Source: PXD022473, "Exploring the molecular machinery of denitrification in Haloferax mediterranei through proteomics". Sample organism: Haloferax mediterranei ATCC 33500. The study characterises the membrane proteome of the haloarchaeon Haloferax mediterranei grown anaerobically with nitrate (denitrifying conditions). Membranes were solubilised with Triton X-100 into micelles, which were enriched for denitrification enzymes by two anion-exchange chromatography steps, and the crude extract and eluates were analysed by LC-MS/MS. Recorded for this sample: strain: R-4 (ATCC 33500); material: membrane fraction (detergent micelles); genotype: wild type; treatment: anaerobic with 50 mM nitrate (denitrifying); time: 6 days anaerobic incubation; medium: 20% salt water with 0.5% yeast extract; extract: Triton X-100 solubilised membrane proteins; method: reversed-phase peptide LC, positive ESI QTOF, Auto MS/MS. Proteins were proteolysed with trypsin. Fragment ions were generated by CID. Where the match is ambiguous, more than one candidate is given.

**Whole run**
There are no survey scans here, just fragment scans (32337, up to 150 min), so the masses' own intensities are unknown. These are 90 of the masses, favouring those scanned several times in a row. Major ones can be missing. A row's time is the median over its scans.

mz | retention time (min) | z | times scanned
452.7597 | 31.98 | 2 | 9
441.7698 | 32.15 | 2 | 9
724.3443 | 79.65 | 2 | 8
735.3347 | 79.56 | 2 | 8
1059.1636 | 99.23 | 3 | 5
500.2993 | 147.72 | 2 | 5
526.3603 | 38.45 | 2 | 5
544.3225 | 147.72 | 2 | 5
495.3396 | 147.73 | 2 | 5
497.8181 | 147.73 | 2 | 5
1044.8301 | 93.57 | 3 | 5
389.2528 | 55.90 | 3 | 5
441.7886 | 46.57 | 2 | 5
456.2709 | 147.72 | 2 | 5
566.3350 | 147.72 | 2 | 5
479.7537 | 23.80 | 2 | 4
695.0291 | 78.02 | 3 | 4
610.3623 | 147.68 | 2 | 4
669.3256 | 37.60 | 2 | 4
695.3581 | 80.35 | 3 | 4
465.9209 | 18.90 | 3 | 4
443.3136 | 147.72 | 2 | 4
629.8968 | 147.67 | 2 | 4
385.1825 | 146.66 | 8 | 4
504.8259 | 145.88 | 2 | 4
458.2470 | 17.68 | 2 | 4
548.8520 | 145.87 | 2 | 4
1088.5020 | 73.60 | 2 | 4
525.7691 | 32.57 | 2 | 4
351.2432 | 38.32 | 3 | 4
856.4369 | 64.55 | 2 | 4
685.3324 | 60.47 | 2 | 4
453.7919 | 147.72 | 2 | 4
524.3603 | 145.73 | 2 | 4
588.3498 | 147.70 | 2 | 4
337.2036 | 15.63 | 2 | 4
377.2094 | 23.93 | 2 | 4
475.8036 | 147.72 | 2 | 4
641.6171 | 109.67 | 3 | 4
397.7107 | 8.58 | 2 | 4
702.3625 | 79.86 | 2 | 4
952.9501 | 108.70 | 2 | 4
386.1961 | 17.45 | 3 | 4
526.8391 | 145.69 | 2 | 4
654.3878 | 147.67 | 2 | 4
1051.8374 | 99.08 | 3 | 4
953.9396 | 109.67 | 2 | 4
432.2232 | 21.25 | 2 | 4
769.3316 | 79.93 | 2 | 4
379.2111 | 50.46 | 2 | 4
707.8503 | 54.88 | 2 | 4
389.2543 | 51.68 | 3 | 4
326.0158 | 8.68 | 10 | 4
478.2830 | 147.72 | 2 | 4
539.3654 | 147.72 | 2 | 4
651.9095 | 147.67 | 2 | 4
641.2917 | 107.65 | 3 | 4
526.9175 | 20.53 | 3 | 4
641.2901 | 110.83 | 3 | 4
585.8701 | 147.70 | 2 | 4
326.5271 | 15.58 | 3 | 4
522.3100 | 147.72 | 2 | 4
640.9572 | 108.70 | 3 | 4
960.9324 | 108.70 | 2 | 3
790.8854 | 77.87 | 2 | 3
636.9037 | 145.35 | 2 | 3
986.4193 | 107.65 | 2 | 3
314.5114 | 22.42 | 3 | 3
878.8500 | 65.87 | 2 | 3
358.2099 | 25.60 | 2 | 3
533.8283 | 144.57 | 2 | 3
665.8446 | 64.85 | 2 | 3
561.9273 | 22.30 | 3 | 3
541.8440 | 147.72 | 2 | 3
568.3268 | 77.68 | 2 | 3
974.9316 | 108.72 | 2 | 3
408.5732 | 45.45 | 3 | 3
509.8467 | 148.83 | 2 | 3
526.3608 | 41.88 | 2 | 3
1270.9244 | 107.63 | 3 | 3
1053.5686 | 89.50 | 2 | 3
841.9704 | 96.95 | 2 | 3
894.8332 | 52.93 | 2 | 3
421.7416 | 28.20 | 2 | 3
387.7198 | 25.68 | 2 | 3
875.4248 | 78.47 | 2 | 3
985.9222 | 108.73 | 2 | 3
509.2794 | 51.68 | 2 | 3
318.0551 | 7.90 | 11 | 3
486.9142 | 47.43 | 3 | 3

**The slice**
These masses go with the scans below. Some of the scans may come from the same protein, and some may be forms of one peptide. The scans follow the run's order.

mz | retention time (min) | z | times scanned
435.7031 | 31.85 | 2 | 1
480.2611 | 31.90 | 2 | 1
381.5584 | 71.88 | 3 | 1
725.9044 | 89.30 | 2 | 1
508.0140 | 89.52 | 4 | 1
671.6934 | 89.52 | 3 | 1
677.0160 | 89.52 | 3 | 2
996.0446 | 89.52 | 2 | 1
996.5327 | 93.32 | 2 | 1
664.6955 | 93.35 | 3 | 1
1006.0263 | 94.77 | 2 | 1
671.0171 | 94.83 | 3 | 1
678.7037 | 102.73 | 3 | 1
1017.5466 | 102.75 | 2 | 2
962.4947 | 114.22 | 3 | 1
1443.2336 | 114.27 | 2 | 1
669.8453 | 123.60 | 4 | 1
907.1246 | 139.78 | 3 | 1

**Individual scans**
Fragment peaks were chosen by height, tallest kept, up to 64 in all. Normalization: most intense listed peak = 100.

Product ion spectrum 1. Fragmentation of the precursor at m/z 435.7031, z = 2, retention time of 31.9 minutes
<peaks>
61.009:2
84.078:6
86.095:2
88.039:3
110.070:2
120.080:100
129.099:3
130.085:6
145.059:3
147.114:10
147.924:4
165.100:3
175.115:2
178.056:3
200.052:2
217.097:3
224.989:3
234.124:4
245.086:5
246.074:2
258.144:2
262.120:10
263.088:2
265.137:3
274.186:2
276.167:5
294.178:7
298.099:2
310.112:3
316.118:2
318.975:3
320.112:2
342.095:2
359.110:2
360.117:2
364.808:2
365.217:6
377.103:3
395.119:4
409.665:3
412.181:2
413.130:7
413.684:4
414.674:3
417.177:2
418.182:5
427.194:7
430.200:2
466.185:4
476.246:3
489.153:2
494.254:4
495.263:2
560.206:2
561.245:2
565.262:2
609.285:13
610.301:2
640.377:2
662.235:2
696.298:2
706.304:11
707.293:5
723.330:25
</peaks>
Rank 1: FNDEAFK (prob. 99%)
Marked peaks: 88.039 -> immonium D; 120.080 -> immonium F; 130.085 -> y1-NH3; 147.114 -> y1; 234.124 -> a2; 262.120 -> b2; 276.167 -> y2-H2O; 294.178 -> y2; 360.117 -> b3-NH3; 365.217 -> y3; 427.194 -> parent-NH3²⁺; 476.246 -> y4-H2O; 489.153 -> b4-NH3; 494.254 -> y4; 560.206 -> b5-NH3; 609.285 -> y5; 706.304 -> y6-NH3; 723.330 -> y6

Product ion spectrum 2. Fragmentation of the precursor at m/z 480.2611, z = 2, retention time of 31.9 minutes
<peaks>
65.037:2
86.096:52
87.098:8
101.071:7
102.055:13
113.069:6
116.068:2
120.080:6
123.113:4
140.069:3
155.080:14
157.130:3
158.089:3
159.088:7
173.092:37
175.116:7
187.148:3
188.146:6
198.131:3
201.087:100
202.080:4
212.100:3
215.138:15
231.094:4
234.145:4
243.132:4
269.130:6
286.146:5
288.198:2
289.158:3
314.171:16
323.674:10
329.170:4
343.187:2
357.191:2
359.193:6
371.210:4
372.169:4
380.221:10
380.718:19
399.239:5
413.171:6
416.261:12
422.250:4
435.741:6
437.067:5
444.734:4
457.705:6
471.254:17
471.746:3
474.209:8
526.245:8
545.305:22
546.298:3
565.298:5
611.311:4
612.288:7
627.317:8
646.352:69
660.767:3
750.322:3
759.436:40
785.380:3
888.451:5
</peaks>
Rank 1: AEITEQLR (prob. 99%)
Marked peaks: 86.096 -> immonium L/I; 87.098 -> immonium L/I isotope; 101.071 -> immonium Q; 102.055 -> immonium E; 173.092 -> a2; 175.116 -> y1; 201.087 -> b2; 215.138 -> internal IT; 243.132 -> internal EI; 314.171 -> b3; 380.221 -> y6²⁺; 399.239 -> y3-NH3; 416.261 -> y3; 435.741 -> y7-H2O²⁺; 471.254 -> parent-H2O²⁺; 471.746 -> parent-NH3²⁺; 526.245 -> b5-H2O; 545.305 -> y4; 646.352 -> y5; 759.436 -> y6

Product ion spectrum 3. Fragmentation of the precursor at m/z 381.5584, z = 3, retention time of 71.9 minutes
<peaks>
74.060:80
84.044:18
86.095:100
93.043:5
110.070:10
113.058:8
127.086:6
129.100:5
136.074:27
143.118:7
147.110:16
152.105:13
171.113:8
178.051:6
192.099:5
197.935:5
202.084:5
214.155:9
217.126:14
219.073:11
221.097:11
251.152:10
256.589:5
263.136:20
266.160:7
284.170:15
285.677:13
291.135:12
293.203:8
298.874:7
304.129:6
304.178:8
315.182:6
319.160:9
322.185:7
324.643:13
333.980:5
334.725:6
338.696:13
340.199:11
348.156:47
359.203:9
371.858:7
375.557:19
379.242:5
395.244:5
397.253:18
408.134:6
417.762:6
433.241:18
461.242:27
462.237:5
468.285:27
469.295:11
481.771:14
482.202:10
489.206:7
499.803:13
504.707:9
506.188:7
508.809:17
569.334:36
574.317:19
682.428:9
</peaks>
Rank 1: [Delta:H(2)C(2)]-TYGILTAIHK (prob. 90%)
Marked peaks: 74.060 -> y1²⁺; 86.095 -> immonium L/I; 110.070 -> immonium H; 129.100 -> y1-H2O; 136.074 -> immonium Y; 143.118 -> internal GI-CO; 147.110 -> y1; 171.113 -> internal GI; 263.136 -> a2; 266.160 -> y2-H2O; 284.170 -> y2; 291.135 -> b2; 322.185 -> internal AIH; 348.156 -> b3; 375.557 -> parent-H2O³⁺; 379.242 -> y3-H2O; 397.253 -> y3; 417.762 -> y8-H2O²⁺; 433.241 -> a4; 461.242 -> b4; 468.285 -> y4; 569.334 -> y5; 574.317 -> b5; 682.428 -> y6

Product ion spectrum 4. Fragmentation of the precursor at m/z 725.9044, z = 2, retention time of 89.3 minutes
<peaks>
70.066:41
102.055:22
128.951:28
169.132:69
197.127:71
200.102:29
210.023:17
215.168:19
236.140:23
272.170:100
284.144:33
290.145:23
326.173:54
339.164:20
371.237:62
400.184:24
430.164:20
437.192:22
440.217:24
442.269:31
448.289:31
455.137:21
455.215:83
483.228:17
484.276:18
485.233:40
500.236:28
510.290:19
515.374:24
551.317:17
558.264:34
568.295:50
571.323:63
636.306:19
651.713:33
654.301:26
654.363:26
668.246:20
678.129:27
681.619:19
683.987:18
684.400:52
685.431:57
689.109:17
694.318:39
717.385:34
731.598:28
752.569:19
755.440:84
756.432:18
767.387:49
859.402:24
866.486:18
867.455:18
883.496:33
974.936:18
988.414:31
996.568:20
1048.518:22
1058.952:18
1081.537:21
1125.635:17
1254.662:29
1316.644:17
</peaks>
Rank 1: PVEEIQAIEAVPR (prob. 90%)
Marked peaks: 70.066 -> immonium P; 102.055 -> immonium E; 169.132 -> a2; 197.127 -> b2; 200.102 -> internal QA; 272.170 -> y2; 326.173 -> b3; 371.237 -> y3; 442.269 -> y4; 455.215 -> b4; 500.236 -> internal EEIQ; 568.295 -> b5; 571.323 -> y5; 684.400 -> y6; 717.385 -> parent-NH3²⁺; 755.440 -> y7; 767.387 -> b7; 866.486 -> y8-NH3; 883.496 -> y8; 996.568 -> y9; 1125.635 -> y10; 1254.662 -> y11

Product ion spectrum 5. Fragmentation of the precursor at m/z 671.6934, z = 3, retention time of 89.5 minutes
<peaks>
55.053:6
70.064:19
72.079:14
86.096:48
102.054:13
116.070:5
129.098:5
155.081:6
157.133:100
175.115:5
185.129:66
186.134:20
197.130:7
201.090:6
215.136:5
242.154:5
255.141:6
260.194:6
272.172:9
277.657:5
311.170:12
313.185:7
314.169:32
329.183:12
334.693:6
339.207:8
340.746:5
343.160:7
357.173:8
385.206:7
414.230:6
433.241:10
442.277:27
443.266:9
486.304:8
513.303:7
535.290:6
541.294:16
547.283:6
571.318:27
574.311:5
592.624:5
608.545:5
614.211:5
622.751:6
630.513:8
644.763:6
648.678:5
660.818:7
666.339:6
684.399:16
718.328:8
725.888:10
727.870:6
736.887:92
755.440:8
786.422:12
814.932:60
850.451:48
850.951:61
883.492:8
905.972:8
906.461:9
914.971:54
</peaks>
Against scan 4, this peptide measures about 562.26 Da heavier. Shared peaks include that scan's y2, y4, y5, y6, y7 and y8.
Rank 1: ALEAGVPVEEIQAIEAVPR, carrying a sodium ion in place of a proton (+21.982 Da) at an undetermined site (prob. 90%)
Marked peaks: 70.064 -> immonium P; 72.079 -> immonium V; 86.096 -> immonium L/I; 102.054 -> immonium E; 157.133 -> a2; 185.129 -> b2; 197.130 -> internal VP; 255.141 -> y2-NH3; 272.172 -> y2; 313.185 -> internal IQA; 314.169 -> b3; 357.173 -> internal EAGV; 385.206 -> b4; 433.241 -> y8-H2O²⁺; 442.277 -> y4; 513.303 -> a6; 541.294 -> b6; 571.318 -> y5; 574.311 -> y10²⁺; 684.399 -> y6; 736.887 -> y13²⁺; 755.440 -> y7; 786.422 -> y14²⁺; 814.932 -> y15²⁺; 850.451 -> y16²⁺; 850.951 -> y16²⁺ isotope; 883.492 -> y8; 905.972 -> y17-H2O²⁺; 906.461 -> y17-NH3²⁺; 914.971 -> y17²⁺

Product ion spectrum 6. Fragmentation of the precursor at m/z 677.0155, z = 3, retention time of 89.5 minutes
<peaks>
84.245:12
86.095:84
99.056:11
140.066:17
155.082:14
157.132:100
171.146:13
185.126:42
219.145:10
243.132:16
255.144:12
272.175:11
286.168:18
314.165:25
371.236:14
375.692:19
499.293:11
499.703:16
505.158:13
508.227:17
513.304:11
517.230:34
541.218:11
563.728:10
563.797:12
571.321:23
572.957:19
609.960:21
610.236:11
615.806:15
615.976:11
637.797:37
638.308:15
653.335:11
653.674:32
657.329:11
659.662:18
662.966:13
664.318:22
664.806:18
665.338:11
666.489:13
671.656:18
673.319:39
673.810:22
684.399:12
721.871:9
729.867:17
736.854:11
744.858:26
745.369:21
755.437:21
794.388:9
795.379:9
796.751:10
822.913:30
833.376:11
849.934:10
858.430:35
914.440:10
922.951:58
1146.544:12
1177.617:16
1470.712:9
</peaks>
Compared with scan 5, this peptide measures about 15.97 Da heavier. Shared peaks include that scan's b2, b3, y2, y5, y6 and y7. Shifted by that mass, divided by the ion's charge: that scan's y13²⁺ to 744.858, y14²⁺ to 794.388, y15²⁺ to 822.913, y16²⁺ to 858.430, y17²⁺ to 922.951.
Rank 1: ALEAGVPVEEIQAIEAVPR with a calcium ion in place of two protons (+37.947 Da); the site is not settled (prob. 90%)
Marked peaks: 86.095 -> immonium L/I; 157.132 -> a2; 185.126 -> b2; 243.132 -> internal LE; 255.144 -> y2-NH3; 272.175 -> y2; 286.168 -> y5²⁺; 314.165 -> b3; 371.236 -> y3; 571.321 -> y5; 637.797 -> y11-H2O²⁺; 638.308 -> y11-NH3²⁺; 653.335 -> y18³⁺; 684.399 -> y6; 744.858 -> y13²⁺; 755.437 -> y7; 794.388 -> y14²⁺; 822.913 -> y15²⁺; 849.934 -> y16-NH3²⁺; 858.430 -> y16²⁺; 914.440 -> y17-NH3²⁺; 922.951 -> y17²⁺; 1146.544 -> b11; 1470.712 -> y13-H2O

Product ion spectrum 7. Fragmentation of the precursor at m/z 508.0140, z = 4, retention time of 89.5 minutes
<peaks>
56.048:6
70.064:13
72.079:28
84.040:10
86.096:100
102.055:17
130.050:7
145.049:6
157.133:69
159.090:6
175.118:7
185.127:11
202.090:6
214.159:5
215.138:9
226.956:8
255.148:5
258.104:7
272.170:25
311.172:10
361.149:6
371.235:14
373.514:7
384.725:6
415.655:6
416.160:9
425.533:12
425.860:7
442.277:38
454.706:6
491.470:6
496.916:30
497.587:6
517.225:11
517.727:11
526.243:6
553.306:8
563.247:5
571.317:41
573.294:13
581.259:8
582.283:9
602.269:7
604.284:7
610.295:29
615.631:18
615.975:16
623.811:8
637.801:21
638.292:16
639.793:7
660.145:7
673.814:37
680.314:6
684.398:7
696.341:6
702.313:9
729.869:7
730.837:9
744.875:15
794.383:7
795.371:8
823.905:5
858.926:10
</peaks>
The same neutral mass as scan 6, at another charge and at about the same time. A modification may sit on another residue here, which would move the fragments between the two sites. The peaks in common include scan 6's b2, y2, y3, y5, y6 and y13²⁺.
Rank 1: ALEAGVPVEEIQAIEAVPR plus a calcium ion in place of two protons (+37.947 Da), site not determined (prob. 90%)
Marked peaks: 70.064 -> immonium P; 72.079 -> immonium V; 86.096 -> immonium L/I; 102.055 -> immonium E; 157.133 -> a2; 175.118 -> y1; 185.127 -> b2; 255.148 -> y2-NH3; 258.104 -> internal EAG; 272.170 -> y2; 371.235 -> y3; 442.277 -> y4; 553.306 -> y5-H2O; 571.317 -> y5; 582.283 -> y10²⁺; 637.801 -> y11-H2O²⁺; 638.292 -> y11-NH3²⁺; 684.398 -> y6; 696.341 -> y12²⁺; 744.875 -> y13²⁺

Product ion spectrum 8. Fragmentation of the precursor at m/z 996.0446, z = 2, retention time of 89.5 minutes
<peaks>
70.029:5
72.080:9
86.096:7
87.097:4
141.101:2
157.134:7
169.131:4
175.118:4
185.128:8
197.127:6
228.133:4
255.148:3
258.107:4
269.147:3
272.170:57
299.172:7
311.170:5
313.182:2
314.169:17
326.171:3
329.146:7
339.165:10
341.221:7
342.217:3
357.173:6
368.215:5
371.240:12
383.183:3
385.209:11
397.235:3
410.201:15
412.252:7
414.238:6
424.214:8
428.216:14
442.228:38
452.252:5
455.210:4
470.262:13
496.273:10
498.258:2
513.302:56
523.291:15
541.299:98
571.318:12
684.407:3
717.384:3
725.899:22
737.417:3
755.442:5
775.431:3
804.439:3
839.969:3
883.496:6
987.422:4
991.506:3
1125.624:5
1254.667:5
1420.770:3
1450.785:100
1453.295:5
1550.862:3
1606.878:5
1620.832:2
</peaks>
Compared with scan 5, the neutral mass is about 21.98 Da lighter. Shared peaks include that scan's b3, b4, b6, y2, y5, y6, y7 and y8. Shifted by that mass, divided by the ion's charge: that scan's y13²⁺ to 725.899, y14²⁺ to 775.431.
Rank 1: ALEAGVPVEEIQAIEAVPR (prob. 99%)
Marked peaks: 72.080 -> immonium V; 86.096 -> immonium L/I; 157.134 -> a2; 169.131 -> internal VP-CO; 175.118 -> y1; 185.128 -> b2; 197.127 -> internal VP; 228.133 -> internal AGV; 255.148 -> y2-NH3; 258.107 -> internal EAG; 272.170 -> y2; 314.169 -> b3; 326.171 -> internal PVE; 371.240 -> y3; 385.209 -> b4; 424.214 -> b5-H2O; 442.228 -> b5; 455.210 -> internal PVEE; 513.302 -> a6; 523.291 -> b6-H2O; 541.299 -> b6; 571.318 -> y5; 684.407 -> y6; 717.384 -> y13-NH3²⁺; 725.899 -> y13²⁺; 737.417 -> b8; 755.442 -> y7; 775.431 -> y14²⁺; 883.496 -> y8; 1125.624 -> y10; 1254.667 -> y11; 1420.770 -> b14; 1450.785 -> y13; 1606.878 -> y15; 1620.832 -> b16

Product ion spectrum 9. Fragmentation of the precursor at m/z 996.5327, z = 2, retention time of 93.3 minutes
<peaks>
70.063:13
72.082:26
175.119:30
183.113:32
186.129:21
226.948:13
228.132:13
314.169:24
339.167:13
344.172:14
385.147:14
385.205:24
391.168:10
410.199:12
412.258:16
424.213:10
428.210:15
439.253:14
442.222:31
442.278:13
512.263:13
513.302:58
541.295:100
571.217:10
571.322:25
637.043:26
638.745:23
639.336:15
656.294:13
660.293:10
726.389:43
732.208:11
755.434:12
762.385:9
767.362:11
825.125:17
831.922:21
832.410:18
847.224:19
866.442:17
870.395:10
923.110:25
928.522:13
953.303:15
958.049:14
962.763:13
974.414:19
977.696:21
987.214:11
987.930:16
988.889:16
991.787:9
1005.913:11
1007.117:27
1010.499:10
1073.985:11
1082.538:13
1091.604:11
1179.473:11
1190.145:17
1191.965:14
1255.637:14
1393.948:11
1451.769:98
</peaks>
Compared with scan 8, the neutral mass is about 0.98 Da heavier. Recurring here: that scan's b3, b4, b5, b6, y1, y5 and y7. Moved by the same mass, divided by the ion's charge: that scan's y11 to 1255.637, y13 to 1451.769, y13²⁺ to 726.389.
Rank 1: ALEAGVPVEEIQ[Deamidated]AIEAVPR (prob. 95%)
Marked peaks: 70.063 -> immonium P; 72.082 -> immonium V; 175.119 -> y1; 228.132 -> internal AGV; 314.169 -> b3; 385.205 -> b4; 424.213 -> b5-H2O; 442.222 -> b5; 442.278 -> y4; 513.302 -> a6; 541.295 -> b6; 571.322 -> y5; 726.389 -> y13²⁺; 755.434 -> y7; 866.442 -> b9; 1255.637 -> y11; 1451.769 -> y13

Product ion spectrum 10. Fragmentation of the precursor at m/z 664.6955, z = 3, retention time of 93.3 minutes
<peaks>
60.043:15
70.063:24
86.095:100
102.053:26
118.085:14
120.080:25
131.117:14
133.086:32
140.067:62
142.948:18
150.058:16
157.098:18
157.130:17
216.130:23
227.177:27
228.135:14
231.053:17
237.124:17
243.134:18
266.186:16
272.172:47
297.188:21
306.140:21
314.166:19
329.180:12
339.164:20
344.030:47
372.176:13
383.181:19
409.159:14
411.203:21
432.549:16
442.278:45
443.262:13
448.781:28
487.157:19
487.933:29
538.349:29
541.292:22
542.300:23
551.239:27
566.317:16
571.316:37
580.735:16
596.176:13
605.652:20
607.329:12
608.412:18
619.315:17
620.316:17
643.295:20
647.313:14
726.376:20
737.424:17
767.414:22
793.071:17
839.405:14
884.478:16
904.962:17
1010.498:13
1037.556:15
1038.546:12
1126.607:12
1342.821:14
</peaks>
Same neutral mass as scan 9, in a different charge state and at about the same time. Recurring here: that scan's b3, b6, y4, y5 and y13²⁺.
Rank 1: ALEAGVPVEEIQ[Deamidated]AIEAVPR (prob. 80%)
Marked peaks: 70.063 -> immonium P; 86.095 -> immonium L/I; 102.053 -> immonium E; 157.130 -> a2; 228.135 -> internal AGV; 272.172 -> y2; 314.166 -> b3; 372.176 -> internal EEI; 442.278 -> y4; 541.292 -> b6; 571.316 -> y5; 619.315 -> y11-H2O²⁺; 726.376 -> y13²⁺; 737.424 -> b8; 767.414 -> y14-NH3²⁺; 884.478 -> y8; 1126.607 -> y10

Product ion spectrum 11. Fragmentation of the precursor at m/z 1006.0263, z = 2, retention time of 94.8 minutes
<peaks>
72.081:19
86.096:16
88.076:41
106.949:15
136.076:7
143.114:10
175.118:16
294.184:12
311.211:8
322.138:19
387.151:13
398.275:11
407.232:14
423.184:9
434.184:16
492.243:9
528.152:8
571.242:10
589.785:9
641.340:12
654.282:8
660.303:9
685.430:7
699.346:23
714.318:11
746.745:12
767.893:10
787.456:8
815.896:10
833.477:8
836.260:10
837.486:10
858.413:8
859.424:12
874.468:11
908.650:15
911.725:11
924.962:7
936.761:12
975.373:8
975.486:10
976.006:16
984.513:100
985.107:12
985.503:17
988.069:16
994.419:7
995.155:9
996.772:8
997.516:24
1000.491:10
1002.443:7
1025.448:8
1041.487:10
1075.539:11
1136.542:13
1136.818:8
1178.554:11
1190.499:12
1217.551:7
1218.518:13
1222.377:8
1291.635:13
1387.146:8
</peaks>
Rank 1: unknown

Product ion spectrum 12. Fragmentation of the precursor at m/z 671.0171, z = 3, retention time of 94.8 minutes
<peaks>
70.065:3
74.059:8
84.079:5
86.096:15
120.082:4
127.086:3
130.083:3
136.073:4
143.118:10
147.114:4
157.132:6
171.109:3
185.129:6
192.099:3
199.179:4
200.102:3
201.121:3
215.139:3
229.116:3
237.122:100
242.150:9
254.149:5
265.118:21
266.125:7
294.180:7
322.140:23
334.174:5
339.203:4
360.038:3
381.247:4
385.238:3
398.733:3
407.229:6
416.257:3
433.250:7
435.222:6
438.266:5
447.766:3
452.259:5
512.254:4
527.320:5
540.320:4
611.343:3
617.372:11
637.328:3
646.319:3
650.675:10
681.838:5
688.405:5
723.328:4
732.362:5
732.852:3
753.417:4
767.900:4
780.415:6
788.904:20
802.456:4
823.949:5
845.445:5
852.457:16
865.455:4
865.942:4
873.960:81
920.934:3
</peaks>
Relative to scan 1, this peptide measures about 1140.64 Da heavier. The peaks in common include that scan's y1, y2 and y6.
Rank 1: TYGILTAIHK[Carbamyl]FNDEAFK (prob. 85%)
Marked peaks: 74.059 -> y1²⁺; 84.079 -> immonium K-NH3; 86.096 -> immonium L/I; 120.082 -> immonium F; 136.073 -> immonium Y; 147.114 -> y1; 157.132 -> internal AI-CO; 185.129 -> internal AI; 215.139 -> internal LT; 237.122 -> a2; 265.118 -> b2; 294.180 -> y2; 322.140 -> b3; 334.174 -> internal YGI; 407.229 -> a4; 435.222 -> b4; 512.254 -> y8-H2O²⁺; 637.328 -> y10-H2O²⁺; 646.319 -> y10²⁺; 681.838 -> y11²⁺; 723.328 -> y6; 732.362 -> y12²⁺; 788.904 -> y13²⁺; 845.445 -> y14²⁺; 865.455 -> y15-NH3²⁺; 873.960 -> y15²⁺

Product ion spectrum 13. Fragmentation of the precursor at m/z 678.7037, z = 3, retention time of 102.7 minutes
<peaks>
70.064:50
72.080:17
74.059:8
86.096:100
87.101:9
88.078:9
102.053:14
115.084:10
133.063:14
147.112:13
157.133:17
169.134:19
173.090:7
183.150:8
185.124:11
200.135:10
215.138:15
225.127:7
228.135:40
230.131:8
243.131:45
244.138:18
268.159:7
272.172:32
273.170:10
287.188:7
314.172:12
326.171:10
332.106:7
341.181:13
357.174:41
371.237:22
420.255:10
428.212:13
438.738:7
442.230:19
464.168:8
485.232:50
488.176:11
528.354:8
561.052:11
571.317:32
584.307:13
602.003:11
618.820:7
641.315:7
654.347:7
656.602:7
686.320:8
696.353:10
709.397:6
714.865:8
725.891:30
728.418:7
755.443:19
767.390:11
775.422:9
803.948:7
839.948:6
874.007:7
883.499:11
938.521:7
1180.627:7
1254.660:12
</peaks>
Relative to scan 8, this peptide measures about 43.01 Da heavier. The peaks in common include scan 8's y2, y3, y5, y7, y8, y11, y13²⁺ and y14²⁺. Shifted by that mass: that scan's b3 to 357.174, b4 to 428.212, b5 to 485.232, b6 to 584.307.
Rank 1: [Carbamyl]-ALEAGVPVEEIQAIEAVPR (prob. 90%)
Marked peaks: 70.064 -> immonium P; 72.080 -> immonium V; 86.096 -> immonium L/I; 87.101 -> immonium L/I isotope; 102.053 -> immonium E; 215.138 -> internal LE-CO; 228.135 -> b2; 243.131 -> internal LE; 272.172 -> y2; 314.172 -> internal LEA; 326.171 -> internal PVE; 357.174 -> b3; 371.237 -> y3; 428.212 -> b4; 442.230 -> internal EIQA; 485.232 -> b5; 571.317 -> y5; 584.307 -> b6; 696.353 -> internal PVEEIQ; 725.891 -> y13²⁺; 755.443 -> y7; 775.422 -> y14²⁺; 803.948 -> y15²⁺; 883.499 -> y8; 1254.660 -> y11

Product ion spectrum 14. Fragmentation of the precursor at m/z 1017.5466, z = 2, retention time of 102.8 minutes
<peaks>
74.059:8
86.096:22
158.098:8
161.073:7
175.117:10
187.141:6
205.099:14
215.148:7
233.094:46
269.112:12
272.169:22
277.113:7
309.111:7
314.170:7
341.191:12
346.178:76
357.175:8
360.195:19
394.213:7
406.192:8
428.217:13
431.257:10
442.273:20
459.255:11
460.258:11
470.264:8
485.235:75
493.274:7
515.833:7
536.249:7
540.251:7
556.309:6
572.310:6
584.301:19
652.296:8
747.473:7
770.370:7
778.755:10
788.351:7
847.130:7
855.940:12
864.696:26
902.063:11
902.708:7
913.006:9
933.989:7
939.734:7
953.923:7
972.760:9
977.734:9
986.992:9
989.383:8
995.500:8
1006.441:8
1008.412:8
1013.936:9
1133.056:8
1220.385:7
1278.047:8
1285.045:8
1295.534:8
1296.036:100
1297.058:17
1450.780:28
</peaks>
Rank 1: [Carbamyl]-ALEAGVPVEEIQAIEAVPR (prob. 40%)
Marked peaks: 86.096 -> immonium L/I; 175.117 -> y1; 272.169 -> y2; 314.170 -> internal LEA; 357.175 -> b3; 428.217 -> b4; 442.273 -> y4; 485.235 -> b5; 556.309 -> a6; 584.301 -> b6; 1450.780 -> y13

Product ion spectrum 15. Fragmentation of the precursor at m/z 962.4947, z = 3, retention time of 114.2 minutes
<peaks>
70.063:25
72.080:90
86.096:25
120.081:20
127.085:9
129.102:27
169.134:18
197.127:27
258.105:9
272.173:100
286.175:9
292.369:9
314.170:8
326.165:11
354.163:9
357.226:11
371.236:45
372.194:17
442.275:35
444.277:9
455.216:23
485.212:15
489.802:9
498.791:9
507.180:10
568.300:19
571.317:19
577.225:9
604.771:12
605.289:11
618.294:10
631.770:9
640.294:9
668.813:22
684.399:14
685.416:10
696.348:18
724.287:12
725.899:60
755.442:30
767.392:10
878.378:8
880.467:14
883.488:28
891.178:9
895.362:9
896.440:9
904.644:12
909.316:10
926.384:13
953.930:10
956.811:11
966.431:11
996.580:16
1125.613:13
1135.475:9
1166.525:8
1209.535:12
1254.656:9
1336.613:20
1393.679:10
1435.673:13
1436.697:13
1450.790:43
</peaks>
Compared with scan 13, this peptide measures about 851.37 Da heavier. Recurring here: that scan's y2, y3, y5, y7, y8, y11 and y13²⁺. Shifted by that mass: that scan's b5 to 1336.613 (b12 here), b6 to 1435.673 (b13 here).
Rank 1: FNDEAFK[Carbamyl]ALEAGVPVEEIQAIEAVPR (prob. 90%)
Marked peaks: 70.063 -> immonium P; 72.080 -> immonium V; 86.096 -> immonium L/I; 120.081 -> immonium F; 169.134 -> internal VP-CO; 197.127 -> internal VP; 258.105 -> internal EAG; 272.173 -> y2; 314.170 -> internal ALE; 371.236 -> y3; 442.275 -> y4; 498.791 -> y9²⁺; 571.317 -> y5; 577.225 -> b5; 604.771 -> b10²⁺; 640.294 -> b11²⁺; 668.813 -> b12²⁺; 684.399 -> y6; 696.348 -> internal PVEEIQ; 724.287 -> b6; 725.899 -> y13²⁺; 755.442 -> y7; 878.378 -> b7-NH3; 883.488 -> y8; 956.811 -> parent-NH3³⁺; 966.431 -> b8; 996.580 -> y9; 1125.613 -> y10; 1254.656 -> y11; 1336.613 -> b12; 1435.673 -> b13; 1450.790 -> y13

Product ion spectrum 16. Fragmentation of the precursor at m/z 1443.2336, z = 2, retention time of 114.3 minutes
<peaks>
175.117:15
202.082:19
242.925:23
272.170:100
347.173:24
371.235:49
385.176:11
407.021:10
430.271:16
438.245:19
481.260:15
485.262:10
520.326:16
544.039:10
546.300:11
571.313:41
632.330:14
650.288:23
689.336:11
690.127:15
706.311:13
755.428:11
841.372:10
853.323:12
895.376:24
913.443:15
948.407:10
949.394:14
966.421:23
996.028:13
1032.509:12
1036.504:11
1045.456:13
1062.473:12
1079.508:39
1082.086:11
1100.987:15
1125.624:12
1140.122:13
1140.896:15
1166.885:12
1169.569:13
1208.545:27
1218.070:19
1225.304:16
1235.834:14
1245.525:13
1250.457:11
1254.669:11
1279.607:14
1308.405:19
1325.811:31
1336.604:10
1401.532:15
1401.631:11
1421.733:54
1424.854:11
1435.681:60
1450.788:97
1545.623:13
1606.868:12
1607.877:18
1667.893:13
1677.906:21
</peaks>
Rank 1: [Carbamyl]-FNDEAFKALEAGVPVEEIQAIEAVPR (prob. 25%); alternatively FNDEAFK[Carbamyl]ALEAGVPVEEIQAIEAVPR (prob. 5%)
Marked peaks for the leading candidate: 175.117 -> y1; 272.170 -> y2; 371.235 -> y3; 571.313 -> y5; 755.428 -> y7; 895.376 -> b7; 948.407 -> b8-H2O; 949.394 -> b8-NH3; 966.421 -> b8; 996.028 -> y19²⁺; 1062.473 -> b9-NH3; 1079.508 -> b9; 1125.624 -> y10; 1208.545 -> b10; 1254.669 -> y11; 1279.607 -> b11; 1336.604 -> b12; 1435.681 -> b13; 1450.788 -> y13; 1606.868 -> y15; 1607.877 -> y15 isotope; 1677.906 -> y16

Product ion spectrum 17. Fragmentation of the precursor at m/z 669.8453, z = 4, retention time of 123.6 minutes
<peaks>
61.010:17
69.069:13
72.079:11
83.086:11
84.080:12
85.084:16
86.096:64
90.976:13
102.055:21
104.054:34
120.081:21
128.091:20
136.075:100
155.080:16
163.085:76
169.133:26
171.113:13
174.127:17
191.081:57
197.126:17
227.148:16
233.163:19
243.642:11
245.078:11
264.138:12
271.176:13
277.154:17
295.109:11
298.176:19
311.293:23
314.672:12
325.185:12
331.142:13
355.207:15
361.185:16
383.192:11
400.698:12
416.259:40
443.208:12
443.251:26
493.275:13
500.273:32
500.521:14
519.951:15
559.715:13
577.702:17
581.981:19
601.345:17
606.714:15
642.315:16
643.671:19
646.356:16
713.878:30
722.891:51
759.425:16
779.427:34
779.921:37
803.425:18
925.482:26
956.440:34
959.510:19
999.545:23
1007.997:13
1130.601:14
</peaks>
Against scan 2, this peptide measures about 1716.84 Da heavier. Shared peaks include scan 2's y3, y5 and y6.
Rank 1: IGVQEDWGAYIEDLKAEITEQLR (prob. 90%)
Marked peaks: 72.079 -> immonium V; 84.080 -> immonium K-NH3; 86.096 -> immonium L/I; 102.055 -> immonium E; 136.075 -> immonium Y; 171.113 -> b2; 271.176 -> y2-NH3; 314.672 -> y5-H2O²⁺; 416.259 -> y3; 519.951 -> y13³⁺; 642.315 -> b6; 646.356 -> y5; 713.878 -> y12-H2O²⁺; 722.891 -> y12²⁺; 759.425 -> y6; 779.427 -> y13²⁺; 956.440 -> b9; 959.510 -> y8

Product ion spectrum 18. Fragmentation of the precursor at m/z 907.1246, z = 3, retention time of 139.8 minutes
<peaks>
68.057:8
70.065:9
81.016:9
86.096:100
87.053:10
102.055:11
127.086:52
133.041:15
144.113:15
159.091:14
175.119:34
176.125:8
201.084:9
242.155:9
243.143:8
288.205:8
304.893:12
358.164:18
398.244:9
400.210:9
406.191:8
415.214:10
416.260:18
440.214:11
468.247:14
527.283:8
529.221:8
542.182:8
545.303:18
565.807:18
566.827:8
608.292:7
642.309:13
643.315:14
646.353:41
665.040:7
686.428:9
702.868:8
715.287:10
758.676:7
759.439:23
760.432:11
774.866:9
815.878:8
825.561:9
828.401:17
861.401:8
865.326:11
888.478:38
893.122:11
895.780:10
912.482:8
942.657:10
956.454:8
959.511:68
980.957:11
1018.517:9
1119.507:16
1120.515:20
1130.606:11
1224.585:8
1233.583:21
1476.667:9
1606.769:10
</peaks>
Compared with scan 17, the neutral mass is about 43.00 Da heavier. Shared peaks include scan 17's b6, b9, y3, y5, y6 and y8.
Rank 1: IGVQEDWGAYIEDLK[Carbamyl]AEITEQLR (prob. 90%)
Marked peaks: 86.096 -> immonium L/I; 102.055 -> immonium E; 159.091 -> immonium W; 175.119 -> y1; 243.143 -> internal K[Carbamyl]A; 288.205 -> y2; 358.164 -> internal IED; 398.244 -> b4; 416.260 -> y3; 527.283 -> b5; 545.303 -> y4; 565.807 -> y9²⁺; 642.309 -> b6; 646.353 -> y5; 759.439 -> y6; 828.401 -> b7; 888.478 -> y7; 956.454 -> b9; 959.511 -> y8; 980.957 -> b17²⁺; 1119.507 -> b10; 1120.515 -> b10 isotope; 1130.606 -> y9; 1476.667 -> b13

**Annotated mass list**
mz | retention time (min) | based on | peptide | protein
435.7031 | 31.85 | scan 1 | FNDEAFK | atpA
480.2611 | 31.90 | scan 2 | AEITEQLR | atpA
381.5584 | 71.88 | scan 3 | [Delta:H(2)C(2)]-TYGILTAIHK | atpA
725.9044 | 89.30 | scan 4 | PVEEIQAIEAVPR | atpA
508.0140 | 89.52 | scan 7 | ALEAGVPVEEIQAIEAVPR and a calcium ion in place of two protons (+37.947 Da), position not fixed by the fragments | atpA
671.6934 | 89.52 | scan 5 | ALEAGVPVEEIQAIEAVPR + a sodium ion in place of a proton (+21.982 Da) (site open) | atpA
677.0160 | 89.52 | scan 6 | ALEAGVPVEEIQAIEAVPR with a calcium ion in place of two protons (+37.947 Da); the site is not settled | atpA
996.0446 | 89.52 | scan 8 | ALEAGVPVEEIQAIEAVPR | atpA
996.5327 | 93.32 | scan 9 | ALEAGVPVEEIQ[Deamidated]AIEAVPR | atpA
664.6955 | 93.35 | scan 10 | ALEAGVPVEEIQ[Deamidated]AIEAVPR (uncertain) | atpA, if the peptide is right
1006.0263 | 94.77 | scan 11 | unknown | -
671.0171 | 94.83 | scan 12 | TYGILTAIHK[Carbamyl]FNDEAFK | atpA
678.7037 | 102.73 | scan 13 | [Carbamyl]-ALEAGVPVEEIQAIEAVPR | atpA
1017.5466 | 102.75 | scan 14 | [Carbamyl]-ALEAGVPVEEIQAIEAVPR (only a guess) | atpA, if the peptide is right
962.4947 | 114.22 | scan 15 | FNDEAFK[Carbamyl]ALEAGVPVEEIQAIEAVPR | atpA
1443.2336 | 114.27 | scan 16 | [Carbamyl]-FNDEAFKALEAGVPVEEIQAIEAVPR (only a guess) | atpA, if the peptide is right
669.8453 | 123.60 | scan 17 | IGVQEDWGAYIEDLKAEITEQLR | atpA
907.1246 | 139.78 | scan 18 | IGVQEDWGAYIEDLK[Carbamyl]AEITEQLR | atpA

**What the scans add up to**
- Scans 1, 2, 3, 4, 5, 6, 7, 8, 9, 12, 13, 15, 17 and 18: 8 peptides of A-type ATP synthase subunit A (atpA, I3R1D1). These scans cover residues 522-557 and 561-583 of its 586 residues. Scans 10, 14 and 16 may belong here too.